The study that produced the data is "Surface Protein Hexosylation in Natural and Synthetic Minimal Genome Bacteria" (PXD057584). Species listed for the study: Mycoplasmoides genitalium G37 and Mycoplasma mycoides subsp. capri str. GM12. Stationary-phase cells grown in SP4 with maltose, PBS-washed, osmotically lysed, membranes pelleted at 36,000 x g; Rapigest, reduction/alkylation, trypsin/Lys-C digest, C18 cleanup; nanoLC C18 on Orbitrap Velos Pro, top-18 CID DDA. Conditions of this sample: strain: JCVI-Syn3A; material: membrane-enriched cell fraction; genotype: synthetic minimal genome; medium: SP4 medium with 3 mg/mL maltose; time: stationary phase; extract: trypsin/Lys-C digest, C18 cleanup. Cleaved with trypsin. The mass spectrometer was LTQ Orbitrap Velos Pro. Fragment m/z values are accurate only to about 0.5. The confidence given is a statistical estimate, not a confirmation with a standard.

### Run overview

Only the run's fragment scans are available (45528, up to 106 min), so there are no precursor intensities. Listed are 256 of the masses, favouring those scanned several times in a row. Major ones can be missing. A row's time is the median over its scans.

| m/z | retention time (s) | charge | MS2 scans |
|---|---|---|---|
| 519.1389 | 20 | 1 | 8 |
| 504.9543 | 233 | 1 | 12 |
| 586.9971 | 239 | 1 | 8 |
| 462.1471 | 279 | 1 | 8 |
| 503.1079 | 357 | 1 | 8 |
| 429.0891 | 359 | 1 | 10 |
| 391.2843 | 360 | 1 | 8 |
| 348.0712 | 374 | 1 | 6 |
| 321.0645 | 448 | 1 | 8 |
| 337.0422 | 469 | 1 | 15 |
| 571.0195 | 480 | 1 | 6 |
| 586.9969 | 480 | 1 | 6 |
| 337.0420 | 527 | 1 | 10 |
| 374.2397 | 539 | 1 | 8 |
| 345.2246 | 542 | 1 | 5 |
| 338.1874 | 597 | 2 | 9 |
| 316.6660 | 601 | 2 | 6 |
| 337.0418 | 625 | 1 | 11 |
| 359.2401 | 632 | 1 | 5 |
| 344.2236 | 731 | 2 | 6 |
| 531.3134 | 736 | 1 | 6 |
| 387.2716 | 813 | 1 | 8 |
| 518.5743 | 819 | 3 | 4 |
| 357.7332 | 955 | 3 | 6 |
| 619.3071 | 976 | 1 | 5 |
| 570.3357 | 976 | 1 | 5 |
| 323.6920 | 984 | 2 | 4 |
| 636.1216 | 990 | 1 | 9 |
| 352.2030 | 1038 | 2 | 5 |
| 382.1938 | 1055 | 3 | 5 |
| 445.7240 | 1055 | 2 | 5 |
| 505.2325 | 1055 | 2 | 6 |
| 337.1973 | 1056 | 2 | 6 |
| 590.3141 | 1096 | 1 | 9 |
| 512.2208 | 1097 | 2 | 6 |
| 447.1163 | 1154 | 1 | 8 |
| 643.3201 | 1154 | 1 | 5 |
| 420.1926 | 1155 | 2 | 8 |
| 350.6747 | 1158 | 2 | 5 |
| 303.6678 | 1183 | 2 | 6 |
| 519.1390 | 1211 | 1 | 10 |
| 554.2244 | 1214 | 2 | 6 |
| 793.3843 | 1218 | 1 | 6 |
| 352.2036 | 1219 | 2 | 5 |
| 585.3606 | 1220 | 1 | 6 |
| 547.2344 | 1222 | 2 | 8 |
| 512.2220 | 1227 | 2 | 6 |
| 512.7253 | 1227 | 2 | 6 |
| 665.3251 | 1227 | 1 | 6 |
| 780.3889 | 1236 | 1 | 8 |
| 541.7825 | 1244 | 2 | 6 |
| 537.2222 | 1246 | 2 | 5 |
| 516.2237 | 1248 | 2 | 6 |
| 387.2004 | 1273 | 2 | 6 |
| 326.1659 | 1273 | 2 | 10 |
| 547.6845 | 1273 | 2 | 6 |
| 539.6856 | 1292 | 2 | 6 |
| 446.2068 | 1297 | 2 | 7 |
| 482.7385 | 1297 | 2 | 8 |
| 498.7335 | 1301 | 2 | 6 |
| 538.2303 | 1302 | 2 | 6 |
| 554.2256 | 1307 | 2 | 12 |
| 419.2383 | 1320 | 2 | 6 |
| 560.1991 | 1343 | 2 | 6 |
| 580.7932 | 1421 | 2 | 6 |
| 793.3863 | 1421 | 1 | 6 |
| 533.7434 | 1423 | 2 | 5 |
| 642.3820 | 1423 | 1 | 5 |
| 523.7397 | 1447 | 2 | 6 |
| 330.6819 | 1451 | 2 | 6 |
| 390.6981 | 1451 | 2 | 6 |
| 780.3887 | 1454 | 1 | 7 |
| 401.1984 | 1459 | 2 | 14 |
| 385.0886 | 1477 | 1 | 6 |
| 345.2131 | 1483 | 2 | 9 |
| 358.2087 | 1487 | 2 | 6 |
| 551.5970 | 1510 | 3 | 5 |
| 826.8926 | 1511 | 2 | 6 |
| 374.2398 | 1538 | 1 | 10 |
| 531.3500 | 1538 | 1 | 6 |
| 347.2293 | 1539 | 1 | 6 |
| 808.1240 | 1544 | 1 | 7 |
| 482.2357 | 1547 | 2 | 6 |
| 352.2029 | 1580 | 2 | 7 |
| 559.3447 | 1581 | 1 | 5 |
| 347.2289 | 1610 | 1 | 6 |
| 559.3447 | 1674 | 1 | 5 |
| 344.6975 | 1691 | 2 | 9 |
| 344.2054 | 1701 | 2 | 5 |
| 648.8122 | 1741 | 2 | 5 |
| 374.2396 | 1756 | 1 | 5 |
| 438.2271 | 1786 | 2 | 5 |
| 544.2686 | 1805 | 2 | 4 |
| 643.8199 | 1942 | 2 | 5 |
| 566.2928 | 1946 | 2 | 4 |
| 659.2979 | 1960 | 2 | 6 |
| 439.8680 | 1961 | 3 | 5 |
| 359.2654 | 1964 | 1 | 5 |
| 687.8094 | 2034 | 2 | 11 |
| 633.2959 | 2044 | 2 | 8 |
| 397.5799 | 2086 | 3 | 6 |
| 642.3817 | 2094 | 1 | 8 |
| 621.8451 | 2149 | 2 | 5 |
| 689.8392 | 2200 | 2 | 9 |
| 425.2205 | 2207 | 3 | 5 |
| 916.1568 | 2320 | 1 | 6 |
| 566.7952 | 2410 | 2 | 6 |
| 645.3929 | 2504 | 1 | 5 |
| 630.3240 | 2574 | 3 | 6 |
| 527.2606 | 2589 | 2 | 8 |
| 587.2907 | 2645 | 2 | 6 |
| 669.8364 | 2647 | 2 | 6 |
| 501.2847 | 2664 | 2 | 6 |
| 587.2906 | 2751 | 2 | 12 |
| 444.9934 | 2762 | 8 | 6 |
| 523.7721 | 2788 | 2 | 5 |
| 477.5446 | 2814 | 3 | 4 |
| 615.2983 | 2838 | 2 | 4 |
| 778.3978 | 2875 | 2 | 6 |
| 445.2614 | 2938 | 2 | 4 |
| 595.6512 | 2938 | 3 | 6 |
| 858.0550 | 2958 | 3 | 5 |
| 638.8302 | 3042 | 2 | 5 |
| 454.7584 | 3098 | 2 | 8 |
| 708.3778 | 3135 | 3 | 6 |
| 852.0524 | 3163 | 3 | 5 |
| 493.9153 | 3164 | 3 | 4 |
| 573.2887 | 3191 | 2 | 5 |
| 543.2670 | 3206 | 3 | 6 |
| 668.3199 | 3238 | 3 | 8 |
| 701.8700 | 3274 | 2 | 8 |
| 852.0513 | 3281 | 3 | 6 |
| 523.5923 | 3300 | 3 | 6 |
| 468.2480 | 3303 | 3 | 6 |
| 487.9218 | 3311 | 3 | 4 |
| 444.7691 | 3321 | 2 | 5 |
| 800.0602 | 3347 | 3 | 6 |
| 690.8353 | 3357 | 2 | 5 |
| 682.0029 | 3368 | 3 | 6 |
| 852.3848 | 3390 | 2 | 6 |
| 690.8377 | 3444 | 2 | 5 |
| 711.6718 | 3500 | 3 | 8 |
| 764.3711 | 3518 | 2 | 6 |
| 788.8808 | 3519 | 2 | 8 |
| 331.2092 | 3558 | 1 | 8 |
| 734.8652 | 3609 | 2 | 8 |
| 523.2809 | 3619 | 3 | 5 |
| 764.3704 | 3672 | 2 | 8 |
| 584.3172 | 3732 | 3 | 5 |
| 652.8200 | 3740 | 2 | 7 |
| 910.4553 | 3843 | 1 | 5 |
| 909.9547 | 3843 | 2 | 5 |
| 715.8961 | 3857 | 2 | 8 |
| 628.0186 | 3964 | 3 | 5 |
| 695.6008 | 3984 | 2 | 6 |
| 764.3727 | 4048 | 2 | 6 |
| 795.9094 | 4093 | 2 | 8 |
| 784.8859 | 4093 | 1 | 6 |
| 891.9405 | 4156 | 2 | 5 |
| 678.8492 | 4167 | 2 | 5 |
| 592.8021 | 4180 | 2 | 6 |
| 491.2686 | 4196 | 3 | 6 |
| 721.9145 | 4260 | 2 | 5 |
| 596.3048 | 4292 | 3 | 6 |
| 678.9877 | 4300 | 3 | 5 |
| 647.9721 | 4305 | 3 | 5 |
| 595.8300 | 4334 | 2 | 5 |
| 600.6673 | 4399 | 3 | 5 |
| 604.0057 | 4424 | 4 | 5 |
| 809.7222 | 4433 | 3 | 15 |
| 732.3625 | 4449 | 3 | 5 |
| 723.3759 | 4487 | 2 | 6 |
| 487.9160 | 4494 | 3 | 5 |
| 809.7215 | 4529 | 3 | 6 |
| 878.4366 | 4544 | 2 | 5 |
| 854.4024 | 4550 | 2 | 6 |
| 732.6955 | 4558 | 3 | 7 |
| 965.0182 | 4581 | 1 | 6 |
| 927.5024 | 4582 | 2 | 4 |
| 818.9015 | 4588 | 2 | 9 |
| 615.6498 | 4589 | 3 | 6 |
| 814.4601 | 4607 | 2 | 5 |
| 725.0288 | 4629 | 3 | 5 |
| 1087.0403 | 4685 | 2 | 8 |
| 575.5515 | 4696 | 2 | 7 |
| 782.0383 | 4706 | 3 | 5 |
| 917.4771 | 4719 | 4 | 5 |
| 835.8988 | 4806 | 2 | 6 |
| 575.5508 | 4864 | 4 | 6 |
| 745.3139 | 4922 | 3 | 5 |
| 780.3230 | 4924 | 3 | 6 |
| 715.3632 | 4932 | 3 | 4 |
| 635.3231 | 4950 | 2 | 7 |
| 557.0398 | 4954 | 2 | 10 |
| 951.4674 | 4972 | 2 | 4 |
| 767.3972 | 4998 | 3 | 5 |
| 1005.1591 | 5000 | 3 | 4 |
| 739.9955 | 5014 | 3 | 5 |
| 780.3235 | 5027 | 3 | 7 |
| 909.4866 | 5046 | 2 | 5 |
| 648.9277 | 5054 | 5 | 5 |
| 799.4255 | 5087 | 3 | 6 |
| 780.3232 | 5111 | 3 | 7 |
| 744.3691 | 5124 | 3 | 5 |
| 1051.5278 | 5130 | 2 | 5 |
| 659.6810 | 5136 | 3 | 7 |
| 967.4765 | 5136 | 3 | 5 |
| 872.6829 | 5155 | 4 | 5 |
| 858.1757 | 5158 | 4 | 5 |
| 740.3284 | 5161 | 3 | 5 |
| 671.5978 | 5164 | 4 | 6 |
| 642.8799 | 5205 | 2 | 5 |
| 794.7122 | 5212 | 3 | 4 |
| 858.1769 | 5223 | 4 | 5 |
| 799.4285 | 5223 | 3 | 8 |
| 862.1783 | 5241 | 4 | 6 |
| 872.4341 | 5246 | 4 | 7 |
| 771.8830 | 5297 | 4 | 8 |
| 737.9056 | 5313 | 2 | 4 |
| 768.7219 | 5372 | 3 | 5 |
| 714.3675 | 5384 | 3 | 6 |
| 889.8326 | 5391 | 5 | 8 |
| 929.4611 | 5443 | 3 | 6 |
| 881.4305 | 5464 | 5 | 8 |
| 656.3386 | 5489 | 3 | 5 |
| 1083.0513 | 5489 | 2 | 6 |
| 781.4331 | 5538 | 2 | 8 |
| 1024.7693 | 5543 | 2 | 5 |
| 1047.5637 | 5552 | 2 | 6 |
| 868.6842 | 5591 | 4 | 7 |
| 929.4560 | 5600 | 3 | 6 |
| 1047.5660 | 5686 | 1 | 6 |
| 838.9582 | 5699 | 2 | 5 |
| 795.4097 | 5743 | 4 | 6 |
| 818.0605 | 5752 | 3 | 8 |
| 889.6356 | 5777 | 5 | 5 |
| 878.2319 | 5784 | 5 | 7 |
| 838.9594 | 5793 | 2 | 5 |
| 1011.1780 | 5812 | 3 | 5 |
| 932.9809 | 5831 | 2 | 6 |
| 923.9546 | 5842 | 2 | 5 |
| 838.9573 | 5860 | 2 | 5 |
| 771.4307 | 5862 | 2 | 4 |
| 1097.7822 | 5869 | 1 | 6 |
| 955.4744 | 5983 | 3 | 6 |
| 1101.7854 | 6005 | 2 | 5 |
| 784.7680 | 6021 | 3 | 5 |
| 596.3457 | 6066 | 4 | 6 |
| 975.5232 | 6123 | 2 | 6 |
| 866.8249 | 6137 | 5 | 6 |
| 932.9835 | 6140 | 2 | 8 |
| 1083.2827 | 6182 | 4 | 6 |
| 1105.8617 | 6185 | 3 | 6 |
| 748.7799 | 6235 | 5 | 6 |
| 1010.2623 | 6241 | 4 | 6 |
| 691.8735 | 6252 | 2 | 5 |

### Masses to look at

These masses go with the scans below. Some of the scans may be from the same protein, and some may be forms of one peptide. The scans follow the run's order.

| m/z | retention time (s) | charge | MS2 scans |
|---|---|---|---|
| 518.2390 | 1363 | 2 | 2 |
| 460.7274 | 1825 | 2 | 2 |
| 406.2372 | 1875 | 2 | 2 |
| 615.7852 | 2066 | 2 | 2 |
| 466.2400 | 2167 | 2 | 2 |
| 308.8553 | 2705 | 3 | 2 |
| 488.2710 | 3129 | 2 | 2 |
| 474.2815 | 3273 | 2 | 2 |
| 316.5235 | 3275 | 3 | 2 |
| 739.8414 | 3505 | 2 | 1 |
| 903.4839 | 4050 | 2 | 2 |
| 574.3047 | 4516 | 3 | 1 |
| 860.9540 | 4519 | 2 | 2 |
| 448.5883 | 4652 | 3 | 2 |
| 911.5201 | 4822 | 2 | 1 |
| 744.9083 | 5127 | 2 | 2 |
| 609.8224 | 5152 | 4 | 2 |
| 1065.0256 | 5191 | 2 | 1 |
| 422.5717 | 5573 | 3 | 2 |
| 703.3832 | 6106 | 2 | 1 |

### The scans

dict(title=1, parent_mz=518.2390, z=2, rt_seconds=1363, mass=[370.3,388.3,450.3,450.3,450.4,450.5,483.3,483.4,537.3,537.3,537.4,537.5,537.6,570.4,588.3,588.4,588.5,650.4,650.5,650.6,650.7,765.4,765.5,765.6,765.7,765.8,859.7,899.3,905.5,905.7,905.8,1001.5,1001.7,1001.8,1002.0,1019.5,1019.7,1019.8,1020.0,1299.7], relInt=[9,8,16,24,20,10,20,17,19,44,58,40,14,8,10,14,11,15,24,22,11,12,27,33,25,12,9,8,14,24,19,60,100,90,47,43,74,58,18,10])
Peptide: unknown

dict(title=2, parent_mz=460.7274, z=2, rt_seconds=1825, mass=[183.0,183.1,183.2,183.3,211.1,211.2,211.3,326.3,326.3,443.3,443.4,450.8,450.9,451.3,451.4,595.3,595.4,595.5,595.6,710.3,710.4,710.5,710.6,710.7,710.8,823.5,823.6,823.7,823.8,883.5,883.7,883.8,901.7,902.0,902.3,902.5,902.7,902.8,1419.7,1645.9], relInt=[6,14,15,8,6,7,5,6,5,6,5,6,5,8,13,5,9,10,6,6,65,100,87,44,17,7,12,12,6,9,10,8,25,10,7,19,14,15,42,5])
Peptide: PIDQYER
P(correct): 35%
Also possible: other (65%)
Source protein: Lysine--tRNA ligase (lysS, Q6MUG2, Mycoplasma mycoides), if the peptide is right
Identified fragments: 183.2 = a2, 211.2 = b2, 326.3 = b3, 595.5 = y4, 710.5 = y5, 823.6 = y6

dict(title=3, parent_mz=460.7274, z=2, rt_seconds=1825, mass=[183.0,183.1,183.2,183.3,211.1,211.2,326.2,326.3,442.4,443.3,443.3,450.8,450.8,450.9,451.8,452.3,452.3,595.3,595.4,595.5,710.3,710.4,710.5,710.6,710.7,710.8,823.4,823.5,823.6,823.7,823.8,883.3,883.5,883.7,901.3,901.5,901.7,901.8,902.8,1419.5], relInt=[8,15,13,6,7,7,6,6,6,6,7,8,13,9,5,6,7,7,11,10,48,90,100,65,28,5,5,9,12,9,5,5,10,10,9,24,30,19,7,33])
Peptide: PIDQYER
P(correct): 45%
Also possible: other (55%)
Source protein: Lysine--tRNA ligase (lysS, Q6MUG2, Mycoplasma mycoides), if the peptide is right
Identified fragments: 183.1 = a2, 211.1 = b2, 326.3 = b3, 595.4 = y4, 710.5 = y5, 823.6 = y6

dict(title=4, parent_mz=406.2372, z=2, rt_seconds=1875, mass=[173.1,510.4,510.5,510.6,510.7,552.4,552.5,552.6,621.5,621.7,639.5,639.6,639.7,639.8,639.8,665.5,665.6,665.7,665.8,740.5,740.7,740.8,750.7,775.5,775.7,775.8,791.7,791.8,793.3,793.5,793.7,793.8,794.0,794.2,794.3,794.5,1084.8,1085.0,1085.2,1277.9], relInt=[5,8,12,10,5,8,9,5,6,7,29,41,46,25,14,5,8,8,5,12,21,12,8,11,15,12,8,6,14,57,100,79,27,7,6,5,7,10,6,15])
Peptide: ATELHLK
P(correct): 85%
Also possible: other (15%)
Source protein: Lysine--tRNA ligase (lysS, Q6MUG2, Mycoplasma mycoides)
Identified fragments: 173.1 = b2, 510.5 = y4, 552.5 = b5, 621.7 = y5-H2O, 639.7 = y5, 665.7 = b6, 740.7 = y6

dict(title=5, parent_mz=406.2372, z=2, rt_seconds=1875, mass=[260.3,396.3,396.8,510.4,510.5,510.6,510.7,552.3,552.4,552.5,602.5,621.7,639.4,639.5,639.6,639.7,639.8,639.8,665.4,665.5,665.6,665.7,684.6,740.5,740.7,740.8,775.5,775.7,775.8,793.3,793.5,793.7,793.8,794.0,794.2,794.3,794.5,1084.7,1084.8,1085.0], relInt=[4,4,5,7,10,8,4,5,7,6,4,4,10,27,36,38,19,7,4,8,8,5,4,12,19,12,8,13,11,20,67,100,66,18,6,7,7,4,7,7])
Same precursor as scan 4 and at about the same time. Recurring here: scan 4's b5, b6, y4, y5 and y6.
Peptide: ATELHLK
P(correct): 90%
Also possible: none in contention
Source protein: Lysine--tRNA ligase (lysS, Q6MUG2, Mycoplasma mycoides)
Identified fragments: 260.3 = y2, 510.5 = y4, 552.4 = b5, 621.7 = y5-H2O, 639.7 = y5, 665.6 = b6, 740.7 = y6

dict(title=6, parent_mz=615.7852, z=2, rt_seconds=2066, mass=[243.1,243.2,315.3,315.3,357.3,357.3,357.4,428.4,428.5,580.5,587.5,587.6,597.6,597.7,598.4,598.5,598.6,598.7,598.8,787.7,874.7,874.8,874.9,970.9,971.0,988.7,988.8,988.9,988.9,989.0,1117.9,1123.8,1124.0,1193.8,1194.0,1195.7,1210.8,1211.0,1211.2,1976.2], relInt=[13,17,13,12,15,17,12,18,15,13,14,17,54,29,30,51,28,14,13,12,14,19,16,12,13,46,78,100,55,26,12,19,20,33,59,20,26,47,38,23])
Peptide: IENSDQYAYK
P(correct): 75%
Also possible: other (25%)
Source protein: Formamidopyrimidine-DNA glycosylase (mutM, A0AAE2EHC0, Mycoplasma mycoides), if the peptide is right
Identified fragments: 243.2 = b2, 357.3 = b3, 787.7 = y6, 874.8 = y7, 970.9 = y8-H2O, 988.9 = y8, 1117.9 = y9

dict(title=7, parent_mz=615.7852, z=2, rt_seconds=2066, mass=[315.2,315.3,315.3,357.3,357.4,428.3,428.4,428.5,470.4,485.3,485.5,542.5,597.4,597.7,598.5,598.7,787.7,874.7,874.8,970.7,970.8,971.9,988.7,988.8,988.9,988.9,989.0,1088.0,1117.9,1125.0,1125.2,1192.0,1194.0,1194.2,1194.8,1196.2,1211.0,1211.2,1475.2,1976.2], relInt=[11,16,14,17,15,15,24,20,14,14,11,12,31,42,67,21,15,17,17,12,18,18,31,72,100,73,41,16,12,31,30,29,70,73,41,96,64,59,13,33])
Peptide: IENSDQYAYK
P(correct): 65%
Also possible: other (35%)
Source protein: Formamidopyrimidine-DNA glycosylase (mutM, A0AAE2EHC0, Mycoplasma mycoides), if the peptide is right
Identified fragments: 357.3 = b3, 542.5 = b5-NH3, 787.7 = y6, 874.7 = y7, 970.8 = y8-H2O, 988.9 = y8, 1117.9 = y9

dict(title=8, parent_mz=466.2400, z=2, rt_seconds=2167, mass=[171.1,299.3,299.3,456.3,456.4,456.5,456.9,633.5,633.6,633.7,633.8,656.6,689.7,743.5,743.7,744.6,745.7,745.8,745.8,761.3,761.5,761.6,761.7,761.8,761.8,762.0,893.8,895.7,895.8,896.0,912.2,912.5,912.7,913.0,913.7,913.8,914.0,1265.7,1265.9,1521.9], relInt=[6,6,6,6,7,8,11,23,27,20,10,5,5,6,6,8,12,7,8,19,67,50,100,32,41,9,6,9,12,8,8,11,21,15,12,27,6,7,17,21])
Peptide: GIQDIEEK
P(correct): 50%
Also possible: other (50%)
Source protein: Lysine--tRNA ligase (lysS, Q6MUG2, Mycoplasma mycoides), if the peptide is right
Identified fragments: 299.3 = b3, 633.6 = y5, 656.6 = b6, 743.7 = y6-H2O, 744.6 = y6-NH3, 761.7 = y6

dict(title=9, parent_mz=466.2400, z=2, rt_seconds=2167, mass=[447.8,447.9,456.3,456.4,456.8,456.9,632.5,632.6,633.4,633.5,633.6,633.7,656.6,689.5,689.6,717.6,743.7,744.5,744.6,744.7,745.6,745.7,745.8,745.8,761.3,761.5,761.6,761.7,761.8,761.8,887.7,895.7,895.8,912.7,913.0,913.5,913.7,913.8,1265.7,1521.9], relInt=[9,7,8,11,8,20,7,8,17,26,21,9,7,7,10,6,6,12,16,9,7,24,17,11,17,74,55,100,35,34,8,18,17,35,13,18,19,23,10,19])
Peptide: GIQDIEEK
P(correct): 70%
Also possible: other (30%)
Source protein: Lysine--tRNA ligase (lysS, Q6MUG2, Mycoplasma mycoides), if the peptide is right
Identified fragments: 633.5 = y5, 656.6 = b6, 743.7 = y6-H2O, 744.6 = y6-NH3, 761.7 = y6

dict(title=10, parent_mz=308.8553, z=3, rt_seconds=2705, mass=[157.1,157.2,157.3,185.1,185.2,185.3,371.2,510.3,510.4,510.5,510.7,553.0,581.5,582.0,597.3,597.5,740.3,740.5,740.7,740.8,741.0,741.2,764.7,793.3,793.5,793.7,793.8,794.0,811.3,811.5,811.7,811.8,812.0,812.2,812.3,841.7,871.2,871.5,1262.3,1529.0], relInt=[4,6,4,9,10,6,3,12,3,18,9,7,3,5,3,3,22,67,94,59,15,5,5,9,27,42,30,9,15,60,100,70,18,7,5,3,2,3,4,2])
Peptide: IATELHLK
P(correct): 80%
Also possible: other (20%)
Source protein: Lysine--tRNA ligase (lysS, Q6MUG2, Mycoplasma mycoides), if the peptide is right
Identified fragments: 157.2 = a2, 185.2 = b2, 371.2 = y6++, 510.5 = y4, 740.7 = y6, 793.5 = y7-H2O, 811.7 = y7

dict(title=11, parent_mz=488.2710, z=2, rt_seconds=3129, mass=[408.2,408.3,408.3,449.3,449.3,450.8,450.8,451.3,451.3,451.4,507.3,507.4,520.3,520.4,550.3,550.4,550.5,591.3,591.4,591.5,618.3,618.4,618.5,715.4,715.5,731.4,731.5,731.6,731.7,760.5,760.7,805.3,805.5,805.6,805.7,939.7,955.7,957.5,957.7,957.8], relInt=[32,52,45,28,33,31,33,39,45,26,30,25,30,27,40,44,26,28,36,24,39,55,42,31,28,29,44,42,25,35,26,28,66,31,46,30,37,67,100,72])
Peptide: GITLAAGMGGK
P(correct): 50%
Also possible: other (50%)
Source protein: CDP-diacylglycerol--glycerol-3-phosphate 3-phosphatidyltransferase (pgsA, A0AAE2EJL0, Mycoplasma mycoides), if the peptide is right
Identified fragments: 449.3 = y5, 520.3 = y6, 591.4 = y7, 715.4 = b8, 805.5 = y9

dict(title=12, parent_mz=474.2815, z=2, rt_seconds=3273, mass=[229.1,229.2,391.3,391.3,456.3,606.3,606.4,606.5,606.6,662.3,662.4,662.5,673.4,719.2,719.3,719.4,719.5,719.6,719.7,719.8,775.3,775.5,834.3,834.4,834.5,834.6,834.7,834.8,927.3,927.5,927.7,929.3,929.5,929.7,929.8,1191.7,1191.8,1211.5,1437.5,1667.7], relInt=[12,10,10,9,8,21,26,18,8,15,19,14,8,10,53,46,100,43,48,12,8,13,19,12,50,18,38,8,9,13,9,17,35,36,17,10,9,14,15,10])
Peptide: IDLSKPFK
P(correct): 90%
Also possible: none in contention
Source protein: Lysine--tRNA ligase (lysS, Q6MUG2, Mycoplasma mycoides)
Identified fragments: 229.1 = b2, 391.3 = y3, 606.4 = y5, 719.5 = y6, 834.5 = y7

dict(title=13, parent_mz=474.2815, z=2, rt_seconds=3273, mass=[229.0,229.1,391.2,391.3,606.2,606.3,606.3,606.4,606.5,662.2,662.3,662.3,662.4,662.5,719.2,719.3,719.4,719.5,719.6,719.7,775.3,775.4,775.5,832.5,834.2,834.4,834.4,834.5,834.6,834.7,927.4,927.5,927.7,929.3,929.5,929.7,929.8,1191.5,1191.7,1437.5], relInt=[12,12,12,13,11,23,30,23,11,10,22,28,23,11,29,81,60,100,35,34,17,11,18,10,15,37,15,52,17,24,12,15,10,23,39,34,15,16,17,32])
The same precursor as scan 12 and at about the same time. Recurring here: scan 12's b2, y3, y5, y6 and y7.
Peptide: IDLSKPFK
P(correct): 90%
Also possible: none in contention
Source protein: Lysine--tRNA ligase (lysS, Q6MUG2, Mycoplasma mycoides)
Identified fragments: 229.1 = b2, 391.3 = y3, 606.3 = y5, 719.5 = y6, 834.5 = y7

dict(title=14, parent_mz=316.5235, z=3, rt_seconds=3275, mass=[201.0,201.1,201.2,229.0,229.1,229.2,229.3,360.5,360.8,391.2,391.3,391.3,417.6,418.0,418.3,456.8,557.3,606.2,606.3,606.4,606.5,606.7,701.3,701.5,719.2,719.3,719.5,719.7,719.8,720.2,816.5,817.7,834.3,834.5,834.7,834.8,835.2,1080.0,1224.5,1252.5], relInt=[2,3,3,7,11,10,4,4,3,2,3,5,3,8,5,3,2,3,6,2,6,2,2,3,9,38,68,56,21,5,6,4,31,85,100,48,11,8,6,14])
The same neutral mass as scan 12, at another charge and at about the same time. Recurring here: scan 12's b2, y3, y5, y6 and y7.
Peptide: IDLSKPFK
P(correct): 95%
Also possible: none in contention
Source protein: Lysine--tRNA ligase (lysS, Q6MUG2, Mycoplasma mycoides)
Identified fragments: 201.1 = a2, 229.1 = b2, 360.5 = y6++, 391.3 = y3, 418.0 = y7++, 557.3 = b5, 606.3 = y5, 701.5 = y6-H2O, 719.5 = y6, 816.5 = y7-H2O, 817.7 = y7-H2O isotope, 834.7 = y7

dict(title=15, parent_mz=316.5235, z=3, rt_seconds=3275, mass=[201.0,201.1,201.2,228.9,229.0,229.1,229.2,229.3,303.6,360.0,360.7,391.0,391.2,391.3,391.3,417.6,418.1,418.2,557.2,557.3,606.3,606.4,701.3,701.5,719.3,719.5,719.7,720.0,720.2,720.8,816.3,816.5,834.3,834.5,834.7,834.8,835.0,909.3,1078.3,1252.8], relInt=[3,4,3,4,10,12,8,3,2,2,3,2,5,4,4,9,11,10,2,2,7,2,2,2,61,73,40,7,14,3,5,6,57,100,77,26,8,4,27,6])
The same precursor as scan 14 and at about the same time. Recurring here: scan 14's b2, b5, y3, y5, y6, y6++, y7 and y7++.
Peptide: IDLSKPFK
P(correct): 98%
Also possible: none in contention
Source protein: Lysine--tRNA ligase (lysS, Q6MUG2, Mycoplasma mycoides)
Identified fragments: 201.1 = a2, 229.1 = b2, 303.6 = y5++, 360.7 = y6++, 391.2 = y3, 418.1 = y7++, 557.3 = b5, 606.3 = y5, 719.5 = y6, 816.5 = y7-H2O, 834.5 = y7

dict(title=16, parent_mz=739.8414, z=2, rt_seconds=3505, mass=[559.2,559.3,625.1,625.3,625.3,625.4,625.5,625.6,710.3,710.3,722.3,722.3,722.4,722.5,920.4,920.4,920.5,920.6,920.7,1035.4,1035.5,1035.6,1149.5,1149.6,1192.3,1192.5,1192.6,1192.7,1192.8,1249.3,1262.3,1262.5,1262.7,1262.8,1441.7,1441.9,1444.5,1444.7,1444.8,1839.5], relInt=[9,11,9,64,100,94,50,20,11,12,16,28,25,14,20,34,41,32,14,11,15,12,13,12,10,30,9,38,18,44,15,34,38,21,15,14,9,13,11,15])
Peptide: SELNDPIDQYER
P(correct): 90%
Also possible: none in contention
Source protein: Lysine--tRNA ligase (lysS, Q6MUG2, Mycoplasma mycoides)
Identified fragments: 559.3 = b5, 710.3 = y5, 920.5 = y7, 1035.5 = y8, 1149.5 = y9, 1262.7 = y10

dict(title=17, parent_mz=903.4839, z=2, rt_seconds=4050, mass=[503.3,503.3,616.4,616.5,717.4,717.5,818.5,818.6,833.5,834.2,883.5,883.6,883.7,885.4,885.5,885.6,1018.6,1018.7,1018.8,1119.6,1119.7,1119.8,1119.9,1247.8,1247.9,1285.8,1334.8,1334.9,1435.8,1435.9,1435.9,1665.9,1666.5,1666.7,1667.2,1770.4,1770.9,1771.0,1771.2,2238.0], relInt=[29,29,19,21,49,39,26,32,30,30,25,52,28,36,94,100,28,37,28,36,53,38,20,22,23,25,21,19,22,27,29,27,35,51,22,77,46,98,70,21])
Peptide: SGLITSQTISTTINNQK
P(correct): 90%
Also possible: none in contention
Source protein: Lipoprotein (TS59_0782, A0AAE2JT21, Mycoplasma mycoides)
Identified fragments: 503.3 = y4, 616.5 = y5, 717.4 = y6, 818.6 = y7, 883.6 = b9-H2O, 1018.7 = y9, 1119.7 = y10, 1247.9 = y11, 1285.8 = b13-H2O, 1334.8 = y12, 1435.9 = y13

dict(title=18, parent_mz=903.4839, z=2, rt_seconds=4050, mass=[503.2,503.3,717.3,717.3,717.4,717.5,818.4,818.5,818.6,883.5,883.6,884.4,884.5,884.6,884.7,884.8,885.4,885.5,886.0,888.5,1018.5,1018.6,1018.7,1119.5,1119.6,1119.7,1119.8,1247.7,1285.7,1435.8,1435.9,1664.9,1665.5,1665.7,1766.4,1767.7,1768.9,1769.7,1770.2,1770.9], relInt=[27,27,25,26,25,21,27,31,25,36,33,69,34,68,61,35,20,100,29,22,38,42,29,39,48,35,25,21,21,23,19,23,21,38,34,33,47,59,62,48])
Same precursor as scan 17 and at about the same time. The peaks in common include scan 17's y4, y6, y7, y9, y10, y11 and y13.
Peptide: SGLITSQTISTTINNQK
P(correct): 90%
Also possible: none in contention
Source protein: Lipoprotein (TS59_0782, A0AAE2JT21, Mycoplasma mycoides)
Identified fragments: 503.3 = y4, 717.3 = y6, 818.5 = y7, 883.5 = b9-H2O, 884.4 = b9-NH3, 888.5 = y8-NH3, 1018.6 = y9, 1119.6 = y10, 1247.7 = y11, 1285.7 = b13-H2O, 1435.8 = y13

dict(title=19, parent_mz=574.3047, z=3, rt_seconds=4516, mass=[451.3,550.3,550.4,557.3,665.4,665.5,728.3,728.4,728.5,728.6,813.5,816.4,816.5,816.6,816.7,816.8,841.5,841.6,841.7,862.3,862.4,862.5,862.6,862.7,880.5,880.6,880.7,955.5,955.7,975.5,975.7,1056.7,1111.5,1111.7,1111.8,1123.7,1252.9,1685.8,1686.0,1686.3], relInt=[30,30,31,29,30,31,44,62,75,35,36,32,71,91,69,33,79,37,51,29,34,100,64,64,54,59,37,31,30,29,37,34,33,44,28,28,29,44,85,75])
Peptide: ITHYNVLNTDVYLR
P(correct): 90%
Also possible: none in contention
Source protein: Lysine--tRNA ligase (lysS, Q6MUG2, Mycoplasma mycoides)
Identified fragments: 451.3 = y3, 550.4 = y4, 665.5 = y5, 728.5 = b6, 841.5 = b7, 880.6 = y7, 955.5 = b8, 975.5 = y8-H2O, 1056.7 = b9, 1252.9 = b11-H2O

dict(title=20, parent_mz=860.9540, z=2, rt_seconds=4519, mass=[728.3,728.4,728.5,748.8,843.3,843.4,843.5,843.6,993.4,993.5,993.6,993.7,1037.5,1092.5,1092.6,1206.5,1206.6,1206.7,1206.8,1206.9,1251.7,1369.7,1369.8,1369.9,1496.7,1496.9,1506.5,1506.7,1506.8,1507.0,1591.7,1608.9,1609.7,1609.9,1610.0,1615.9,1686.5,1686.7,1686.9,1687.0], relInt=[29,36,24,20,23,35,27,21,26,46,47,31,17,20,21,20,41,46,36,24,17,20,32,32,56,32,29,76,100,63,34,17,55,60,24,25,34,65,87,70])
Peptide: ITHYNVLNTDVYLR
P(correct): 85%
Also possible: other (15%)
Source protein: Lysine--tRNA ligase (lysS, Q6MUG2, Mycoplasma mycoides)
Identified fragments: 728.4 = b6, 993.6 = y8, 1092.6 = y9, 1206.7 = y10, 1369.9 = y11, 1506.8 = y12

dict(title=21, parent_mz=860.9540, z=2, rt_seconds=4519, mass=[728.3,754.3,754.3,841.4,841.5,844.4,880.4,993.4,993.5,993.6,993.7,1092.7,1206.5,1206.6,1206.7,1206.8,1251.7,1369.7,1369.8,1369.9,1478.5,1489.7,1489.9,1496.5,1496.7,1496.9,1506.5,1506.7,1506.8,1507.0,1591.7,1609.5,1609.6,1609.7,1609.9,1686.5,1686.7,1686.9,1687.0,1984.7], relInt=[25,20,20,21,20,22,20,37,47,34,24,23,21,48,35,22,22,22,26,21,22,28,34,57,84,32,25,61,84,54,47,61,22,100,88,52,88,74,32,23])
Same precursor as scan 20 and at about the same time. The peaks in common include that scan's b6, y8, y9, y10, y11 and y12.
Peptide: ITHYNVLNTDVYLR
P(correct): 90%
Also possible: none in contention
Source protein: Lysine--tRNA ligase (lysS, Q6MUG2, Mycoplasma mycoides)
Identified fragments: 728.3 = b6, 754.3 = y12++, 841.4 = b7, 880.4 = y7, 993.5 = y8, 1092.7 = y9, 1206.6 = y10, 1369.8 = y11, 1489.7 = y12-NH3, 1506.8 = y12

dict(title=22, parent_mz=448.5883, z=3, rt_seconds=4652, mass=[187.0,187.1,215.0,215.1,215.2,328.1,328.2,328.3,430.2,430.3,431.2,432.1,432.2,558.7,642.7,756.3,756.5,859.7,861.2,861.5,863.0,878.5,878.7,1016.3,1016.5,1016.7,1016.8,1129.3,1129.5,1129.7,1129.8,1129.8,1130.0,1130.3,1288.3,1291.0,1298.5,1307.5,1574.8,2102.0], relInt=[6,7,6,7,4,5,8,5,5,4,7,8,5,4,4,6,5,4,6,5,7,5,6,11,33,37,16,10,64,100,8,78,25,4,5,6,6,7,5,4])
Peptide: DVLLFPQMKPR
P(correct): 80%
Also possible: other (20%)
Source protein: Lysine--tRNA ligase (lysS, Q6MUG2, Mycoplasma mycoides), if the peptide is right
Identified fragments: 187.1 = a2, 215.1 = b2, 328.2 = b3, 756.3 = y6, 1016.7 = y8, 1129.7 = y9

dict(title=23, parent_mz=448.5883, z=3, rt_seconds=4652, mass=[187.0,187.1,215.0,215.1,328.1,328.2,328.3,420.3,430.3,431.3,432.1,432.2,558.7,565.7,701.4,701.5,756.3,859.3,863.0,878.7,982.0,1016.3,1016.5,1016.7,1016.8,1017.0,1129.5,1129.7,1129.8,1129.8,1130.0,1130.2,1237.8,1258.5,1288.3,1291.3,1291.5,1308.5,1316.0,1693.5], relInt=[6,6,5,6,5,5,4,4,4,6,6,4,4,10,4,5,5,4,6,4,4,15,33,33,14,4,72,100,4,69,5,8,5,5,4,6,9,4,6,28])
Peptide: DVLLFPQMKPR
P(correct): 75%
Also possible: other (25%)
Source protein: Lysine--tRNA ligase (lysS, Q6MUG2, Mycoplasma mycoides), if the peptide is right
Identified fragments: 187.0 = a2, 215.1 = b2, 328.2 = b3, 565.7 = y9++, 756.3 = y6, 1016.7 = y8, 1129.7 = y9

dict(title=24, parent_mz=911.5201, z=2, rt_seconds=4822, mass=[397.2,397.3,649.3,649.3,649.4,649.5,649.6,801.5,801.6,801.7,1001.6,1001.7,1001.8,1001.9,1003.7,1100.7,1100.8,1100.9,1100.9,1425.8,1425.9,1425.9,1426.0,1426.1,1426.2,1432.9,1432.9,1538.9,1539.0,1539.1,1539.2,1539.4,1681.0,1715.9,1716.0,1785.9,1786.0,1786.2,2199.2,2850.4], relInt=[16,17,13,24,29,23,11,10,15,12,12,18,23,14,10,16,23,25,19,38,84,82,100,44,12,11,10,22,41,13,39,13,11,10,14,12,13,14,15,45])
Peptide: (+57.02)-PELPEVVTVTNTIKPK
P(correct): 35%
Also possible: PE(+57.02)LPEVVTVTNTIKPK (5%); other (60%)
Source protein: Formamidopyrimidine-DNA glycosylase (mutM, A0AAE2EHC0, Mycoplasma mycoides), if the peptide is right
Identified fragments, assuming the first: 397.3 = b3, 801.6 = y7, 1001.8 = y9, 1003.7 = b9-H2O, 1100.9 = y10, 1426.0 = y13, 1432.9 = b13-H2O, 1539.0 = y14

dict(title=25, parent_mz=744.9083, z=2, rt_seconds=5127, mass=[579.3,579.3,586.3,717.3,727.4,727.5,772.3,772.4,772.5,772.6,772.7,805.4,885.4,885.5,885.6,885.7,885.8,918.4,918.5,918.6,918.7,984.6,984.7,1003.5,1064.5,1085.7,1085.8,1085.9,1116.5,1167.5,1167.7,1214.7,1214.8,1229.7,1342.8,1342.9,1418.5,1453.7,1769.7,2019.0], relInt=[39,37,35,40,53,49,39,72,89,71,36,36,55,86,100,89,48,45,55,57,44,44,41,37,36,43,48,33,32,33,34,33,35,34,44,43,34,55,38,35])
Peptide: NC(+57.02)ETVLSQAILLK
P(correct): 99%
Also possible: none in contention
Source protein: Formamidopyrimidine-DNA glycosylase (mutM, A0AAE2EHC0, Mycoplasma mycoides)
Identified fragments: 586.3 = b5-H2O, 717.3 = b6, 772.5 = y7, 885.6 = y8, 984.6 = y9, 1003.5 = b9, 1085.8 = y10, 1116.5 = b10, 1214.8 = y11, 1229.7 = b11, 1342.8 = b12

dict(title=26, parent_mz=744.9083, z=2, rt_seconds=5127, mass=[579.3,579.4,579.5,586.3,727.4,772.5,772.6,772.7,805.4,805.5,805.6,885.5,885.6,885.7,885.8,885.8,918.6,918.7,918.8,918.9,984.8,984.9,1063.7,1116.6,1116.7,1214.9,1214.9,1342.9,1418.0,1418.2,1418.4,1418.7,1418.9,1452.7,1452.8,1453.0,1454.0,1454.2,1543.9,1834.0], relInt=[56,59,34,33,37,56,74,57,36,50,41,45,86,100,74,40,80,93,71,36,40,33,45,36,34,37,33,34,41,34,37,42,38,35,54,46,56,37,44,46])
The same precursor as scan 25 and at about the same time. Shared peaks include scan 25's b10, b12, y7, y8, y9 and y11.
Peptide: NC(+57.02)ETVLSQAILLK
P(correct): 90%
Also possible: none in contention
Source protein: Formamidopyrimidine-DNA glycosylase (mutM, A0AAE2EHC0, Mycoplasma mycoides)
Identified fragments: 586.3 = b5-H2O, 772.6 = y7, 885.7 = y8, 984.8 = y9, 1116.6 = b10, 1214.9 = y11, 1342.9 = b12

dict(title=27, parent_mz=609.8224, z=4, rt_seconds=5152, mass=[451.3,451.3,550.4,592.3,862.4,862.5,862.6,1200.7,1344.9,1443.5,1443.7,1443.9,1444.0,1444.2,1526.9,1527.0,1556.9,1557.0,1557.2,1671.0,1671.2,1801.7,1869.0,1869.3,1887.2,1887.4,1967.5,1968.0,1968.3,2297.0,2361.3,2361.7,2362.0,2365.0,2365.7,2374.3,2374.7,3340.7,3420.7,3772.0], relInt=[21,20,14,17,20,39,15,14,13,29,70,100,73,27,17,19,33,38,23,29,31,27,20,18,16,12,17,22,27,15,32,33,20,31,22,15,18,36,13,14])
Relative to scan 19, the neutral mass is about 715.37 Da heavier. Recurring here: scan 19's y3 and y4. Shifted by that mass: that scan's b6 to 1443.9 (b14 here), b7 to 1557.0 (b15 here), b8 to 1671.2 (b16 here).
Peptide: GGASAKPFITHYNVLNTDVYLR
P(correct): 90%
Also possible: none in contention
Source protein: Lysine--tRNA ligase (lysS, Q6MUG2, Mycoplasma mycoides)
Identified fragments: 451.3 = y3, 550.4 = y4, 862.5 = y7-H2O, 1344.9 = b13, 1443.9 = b14, 1557.0 = b15, 1671.2 = b16, 1869.0 = b18-H2O, 1887.2 = b18, 1968.3 = b19-H2O

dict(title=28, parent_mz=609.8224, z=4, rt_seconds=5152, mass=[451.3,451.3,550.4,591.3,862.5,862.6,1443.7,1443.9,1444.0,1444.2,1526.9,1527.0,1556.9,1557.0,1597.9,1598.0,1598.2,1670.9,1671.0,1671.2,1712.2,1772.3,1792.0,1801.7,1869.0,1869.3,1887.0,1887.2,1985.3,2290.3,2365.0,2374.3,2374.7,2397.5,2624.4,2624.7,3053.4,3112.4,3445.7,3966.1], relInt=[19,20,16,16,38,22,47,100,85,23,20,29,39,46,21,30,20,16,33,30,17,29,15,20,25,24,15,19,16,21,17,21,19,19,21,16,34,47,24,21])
The same precursor as scan 27 and at about the same time. The peaks in common include that scan's b14, b15, b16, b18, y3 and y4.
Peptide: GGASAKPFITHYNVLNTDVYLR
P(correct): 90%
Also possible: none in contention
Source protein: Lysine--tRNA ligase (lysS, Q6MUG2, Mycoplasma mycoides)
Identified fragments: 451.3 = y3, 550.4 = y4, 862.5 = y7-H2O, 1443.9 = b14, 1557.0 = b15, 1671.0 = b16, 1772.3 = b17, 1869.0 = b18-H2O, 1887.2 = b18

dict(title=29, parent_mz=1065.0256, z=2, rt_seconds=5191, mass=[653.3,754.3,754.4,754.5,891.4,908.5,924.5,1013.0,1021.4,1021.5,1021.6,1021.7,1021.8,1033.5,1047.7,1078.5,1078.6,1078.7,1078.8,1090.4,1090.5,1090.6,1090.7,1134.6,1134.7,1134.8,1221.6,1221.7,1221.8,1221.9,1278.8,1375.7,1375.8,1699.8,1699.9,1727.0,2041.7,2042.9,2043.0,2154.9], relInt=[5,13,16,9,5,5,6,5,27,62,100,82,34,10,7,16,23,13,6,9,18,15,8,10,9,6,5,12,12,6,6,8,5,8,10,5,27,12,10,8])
Peptide: (+57.02)-GTTISDFESLPGITGGYQTK
P(correct): 35%
Also possible: other (65%)
Source protein: Formamidopyrimidine-DNA glycosylase (mutM, A0AAE2EHC0, Mycoplasma mycoides), if the peptide is right
Identified fragments: 653.3 = y6, 754.4 = y7, 891.4 = b8-NH3, 908.5 = b8, 924.5 = y9, 1021.6 = y10, 1090.5 = b10-H2O, 1134.6 = y11, 1221.8 = y12, 1375.7 = b13, 1699.9 = y16

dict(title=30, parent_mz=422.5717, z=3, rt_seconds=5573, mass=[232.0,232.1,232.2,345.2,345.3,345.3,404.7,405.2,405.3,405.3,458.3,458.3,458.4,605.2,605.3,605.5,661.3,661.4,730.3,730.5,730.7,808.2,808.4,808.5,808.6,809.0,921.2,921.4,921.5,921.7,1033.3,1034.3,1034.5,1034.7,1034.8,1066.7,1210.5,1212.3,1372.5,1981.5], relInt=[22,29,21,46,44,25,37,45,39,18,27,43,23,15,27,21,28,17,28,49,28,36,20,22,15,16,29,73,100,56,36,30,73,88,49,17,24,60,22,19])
Peptide: DRFELFILGR
P(correct): 85%
Also possible: other (15%)
Source protein: Lysine--tRNA ligase (lysS, Q6MUG2, Mycoplasma mycoides)
Identified fragments: 232.1 = y2, 345.2 = y3, 405.2 = b6++, 458.3 = y4, 605.3 = y5, 661.3 = b5, 808.2 = b6, 921.5 = b7, 1034.7 = b8

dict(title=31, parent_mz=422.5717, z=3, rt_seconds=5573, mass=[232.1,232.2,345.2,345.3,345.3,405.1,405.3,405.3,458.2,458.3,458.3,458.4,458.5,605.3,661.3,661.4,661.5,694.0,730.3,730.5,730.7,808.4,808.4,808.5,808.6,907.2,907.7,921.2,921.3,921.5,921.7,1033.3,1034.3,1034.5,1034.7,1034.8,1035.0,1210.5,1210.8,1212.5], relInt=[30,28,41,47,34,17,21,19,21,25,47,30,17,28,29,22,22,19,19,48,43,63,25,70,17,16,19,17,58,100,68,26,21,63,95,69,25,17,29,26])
Same precursor as scan 30 and at about the same time. The peaks in common include scan 30's b6, b6++, b7, b8, y2, y3, y4 and y5.
Peptide: DRFELFILGR
P(correct): 80%
Also possible: other (20%)
Source protein: Lysine--tRNA ligase (lysS, Q6MUG2, Mycoplasma mycoides), if the peptide is right
Identified fragments: 232.1 = y2, 345.3 = y3, 405.1 = b6++, 458.3 = y4, 605.3 = y5, 661.3 = b5, 808.5 = b6, 921.5 = b7, 1034.7 = b8

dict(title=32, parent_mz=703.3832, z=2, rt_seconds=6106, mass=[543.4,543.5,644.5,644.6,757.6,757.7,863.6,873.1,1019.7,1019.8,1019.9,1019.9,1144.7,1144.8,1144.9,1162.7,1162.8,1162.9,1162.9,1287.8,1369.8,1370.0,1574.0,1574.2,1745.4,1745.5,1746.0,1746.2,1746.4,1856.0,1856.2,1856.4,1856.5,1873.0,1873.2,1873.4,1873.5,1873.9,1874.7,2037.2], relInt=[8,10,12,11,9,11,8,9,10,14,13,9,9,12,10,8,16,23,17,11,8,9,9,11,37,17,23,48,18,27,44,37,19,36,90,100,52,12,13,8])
Peptide: GTDIDFLTSVLPK
P(correct): 90%
Also possible: none in contention
Source protein: Lipoprotein (TS59_0782, A0AAE2JT21, Mycoplasma mycoides)
Identified fragments: 543.5 = y5, 644.5 = y6, 757.7 = y7, 863.6 = b8, 1019.8 = y9, 1144.8 = b11-H2O, 1162.9 = b11

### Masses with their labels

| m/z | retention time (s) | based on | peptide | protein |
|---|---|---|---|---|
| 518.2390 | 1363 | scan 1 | unknown | - |
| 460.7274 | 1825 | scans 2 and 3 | PIDQYER (only a guess) | lysS, if the peptide is right |
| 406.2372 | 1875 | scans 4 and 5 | ATELHLK | lysS |
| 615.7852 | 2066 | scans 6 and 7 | IENSDQYAYK (uncertain) | mutM, if the peptide is right |
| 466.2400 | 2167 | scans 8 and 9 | GIQDIEEK (uncertain) | lysS, if the peptide is right |
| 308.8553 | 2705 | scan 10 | IATELHLK (uncertain) | lysS, if the peptide is right |
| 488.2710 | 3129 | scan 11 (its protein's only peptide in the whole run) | GITLAAGMGGK (uncertain) | pgsA, if the peptide is right (rests on one peptide) |
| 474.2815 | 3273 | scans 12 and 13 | IDLSKPFK | lysS |
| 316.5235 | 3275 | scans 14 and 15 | IDLSKPFK | lysS |
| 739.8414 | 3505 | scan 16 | SELNDPIDQYER | lysS |
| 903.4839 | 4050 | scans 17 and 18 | SGLITSQTISTTINNQK | Lipoprotein (A0AAE2JT21) |
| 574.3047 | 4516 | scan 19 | ITHYNVLNTDVYLR | lysS |
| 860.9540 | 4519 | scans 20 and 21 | ITHYNVLNTDVYLR | lysS |
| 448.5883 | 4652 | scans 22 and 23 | DVLLFPQMKPR (uncertain) | lysS, if the peptide is right |
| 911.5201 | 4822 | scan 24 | (+57.02)-PELPEVVTVTNTIKPK (only a guess) | mutM, if the peptide is right |
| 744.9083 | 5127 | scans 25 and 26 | NC(+57.02)ETVLSQAILLK | mutM |
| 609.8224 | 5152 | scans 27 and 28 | GGASAKPFITHYNVLNTDVYLR | lysS |
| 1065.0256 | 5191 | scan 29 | (+57.02)-GTTISDFESLPGITGGYQTK (only a guess) | mutM, if the peptide is right |
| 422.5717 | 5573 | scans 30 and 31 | DRFELFILGR | lysS |
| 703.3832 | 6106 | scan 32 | GTDIDFLTSVLPK | Lipoprotein (A0AAE2JT21) |

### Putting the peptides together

- Scans 4, 5, 12, 13, 14, 15, 16, 19, 20, 21, 27, 28 and 30: 6 peptides of Lysine--tRNA ligase (lysS, Q6MUG2, Mycoplasma mycoides). These scans cover residues 211-232, 234-240, 313-320, 407-416 and 423-434 of its 500 residues. Scans 2, 3, 8, 9, 10, 22, 23 and 31 may belong here too.
- Scans 17, 18 and 32: 2 peptides of Lipoprotein (TS59_0782, A0AAE2JT21, Mycoplasma mycoides). These scans cover residues 134-146 and 891-907 of its 934 residues.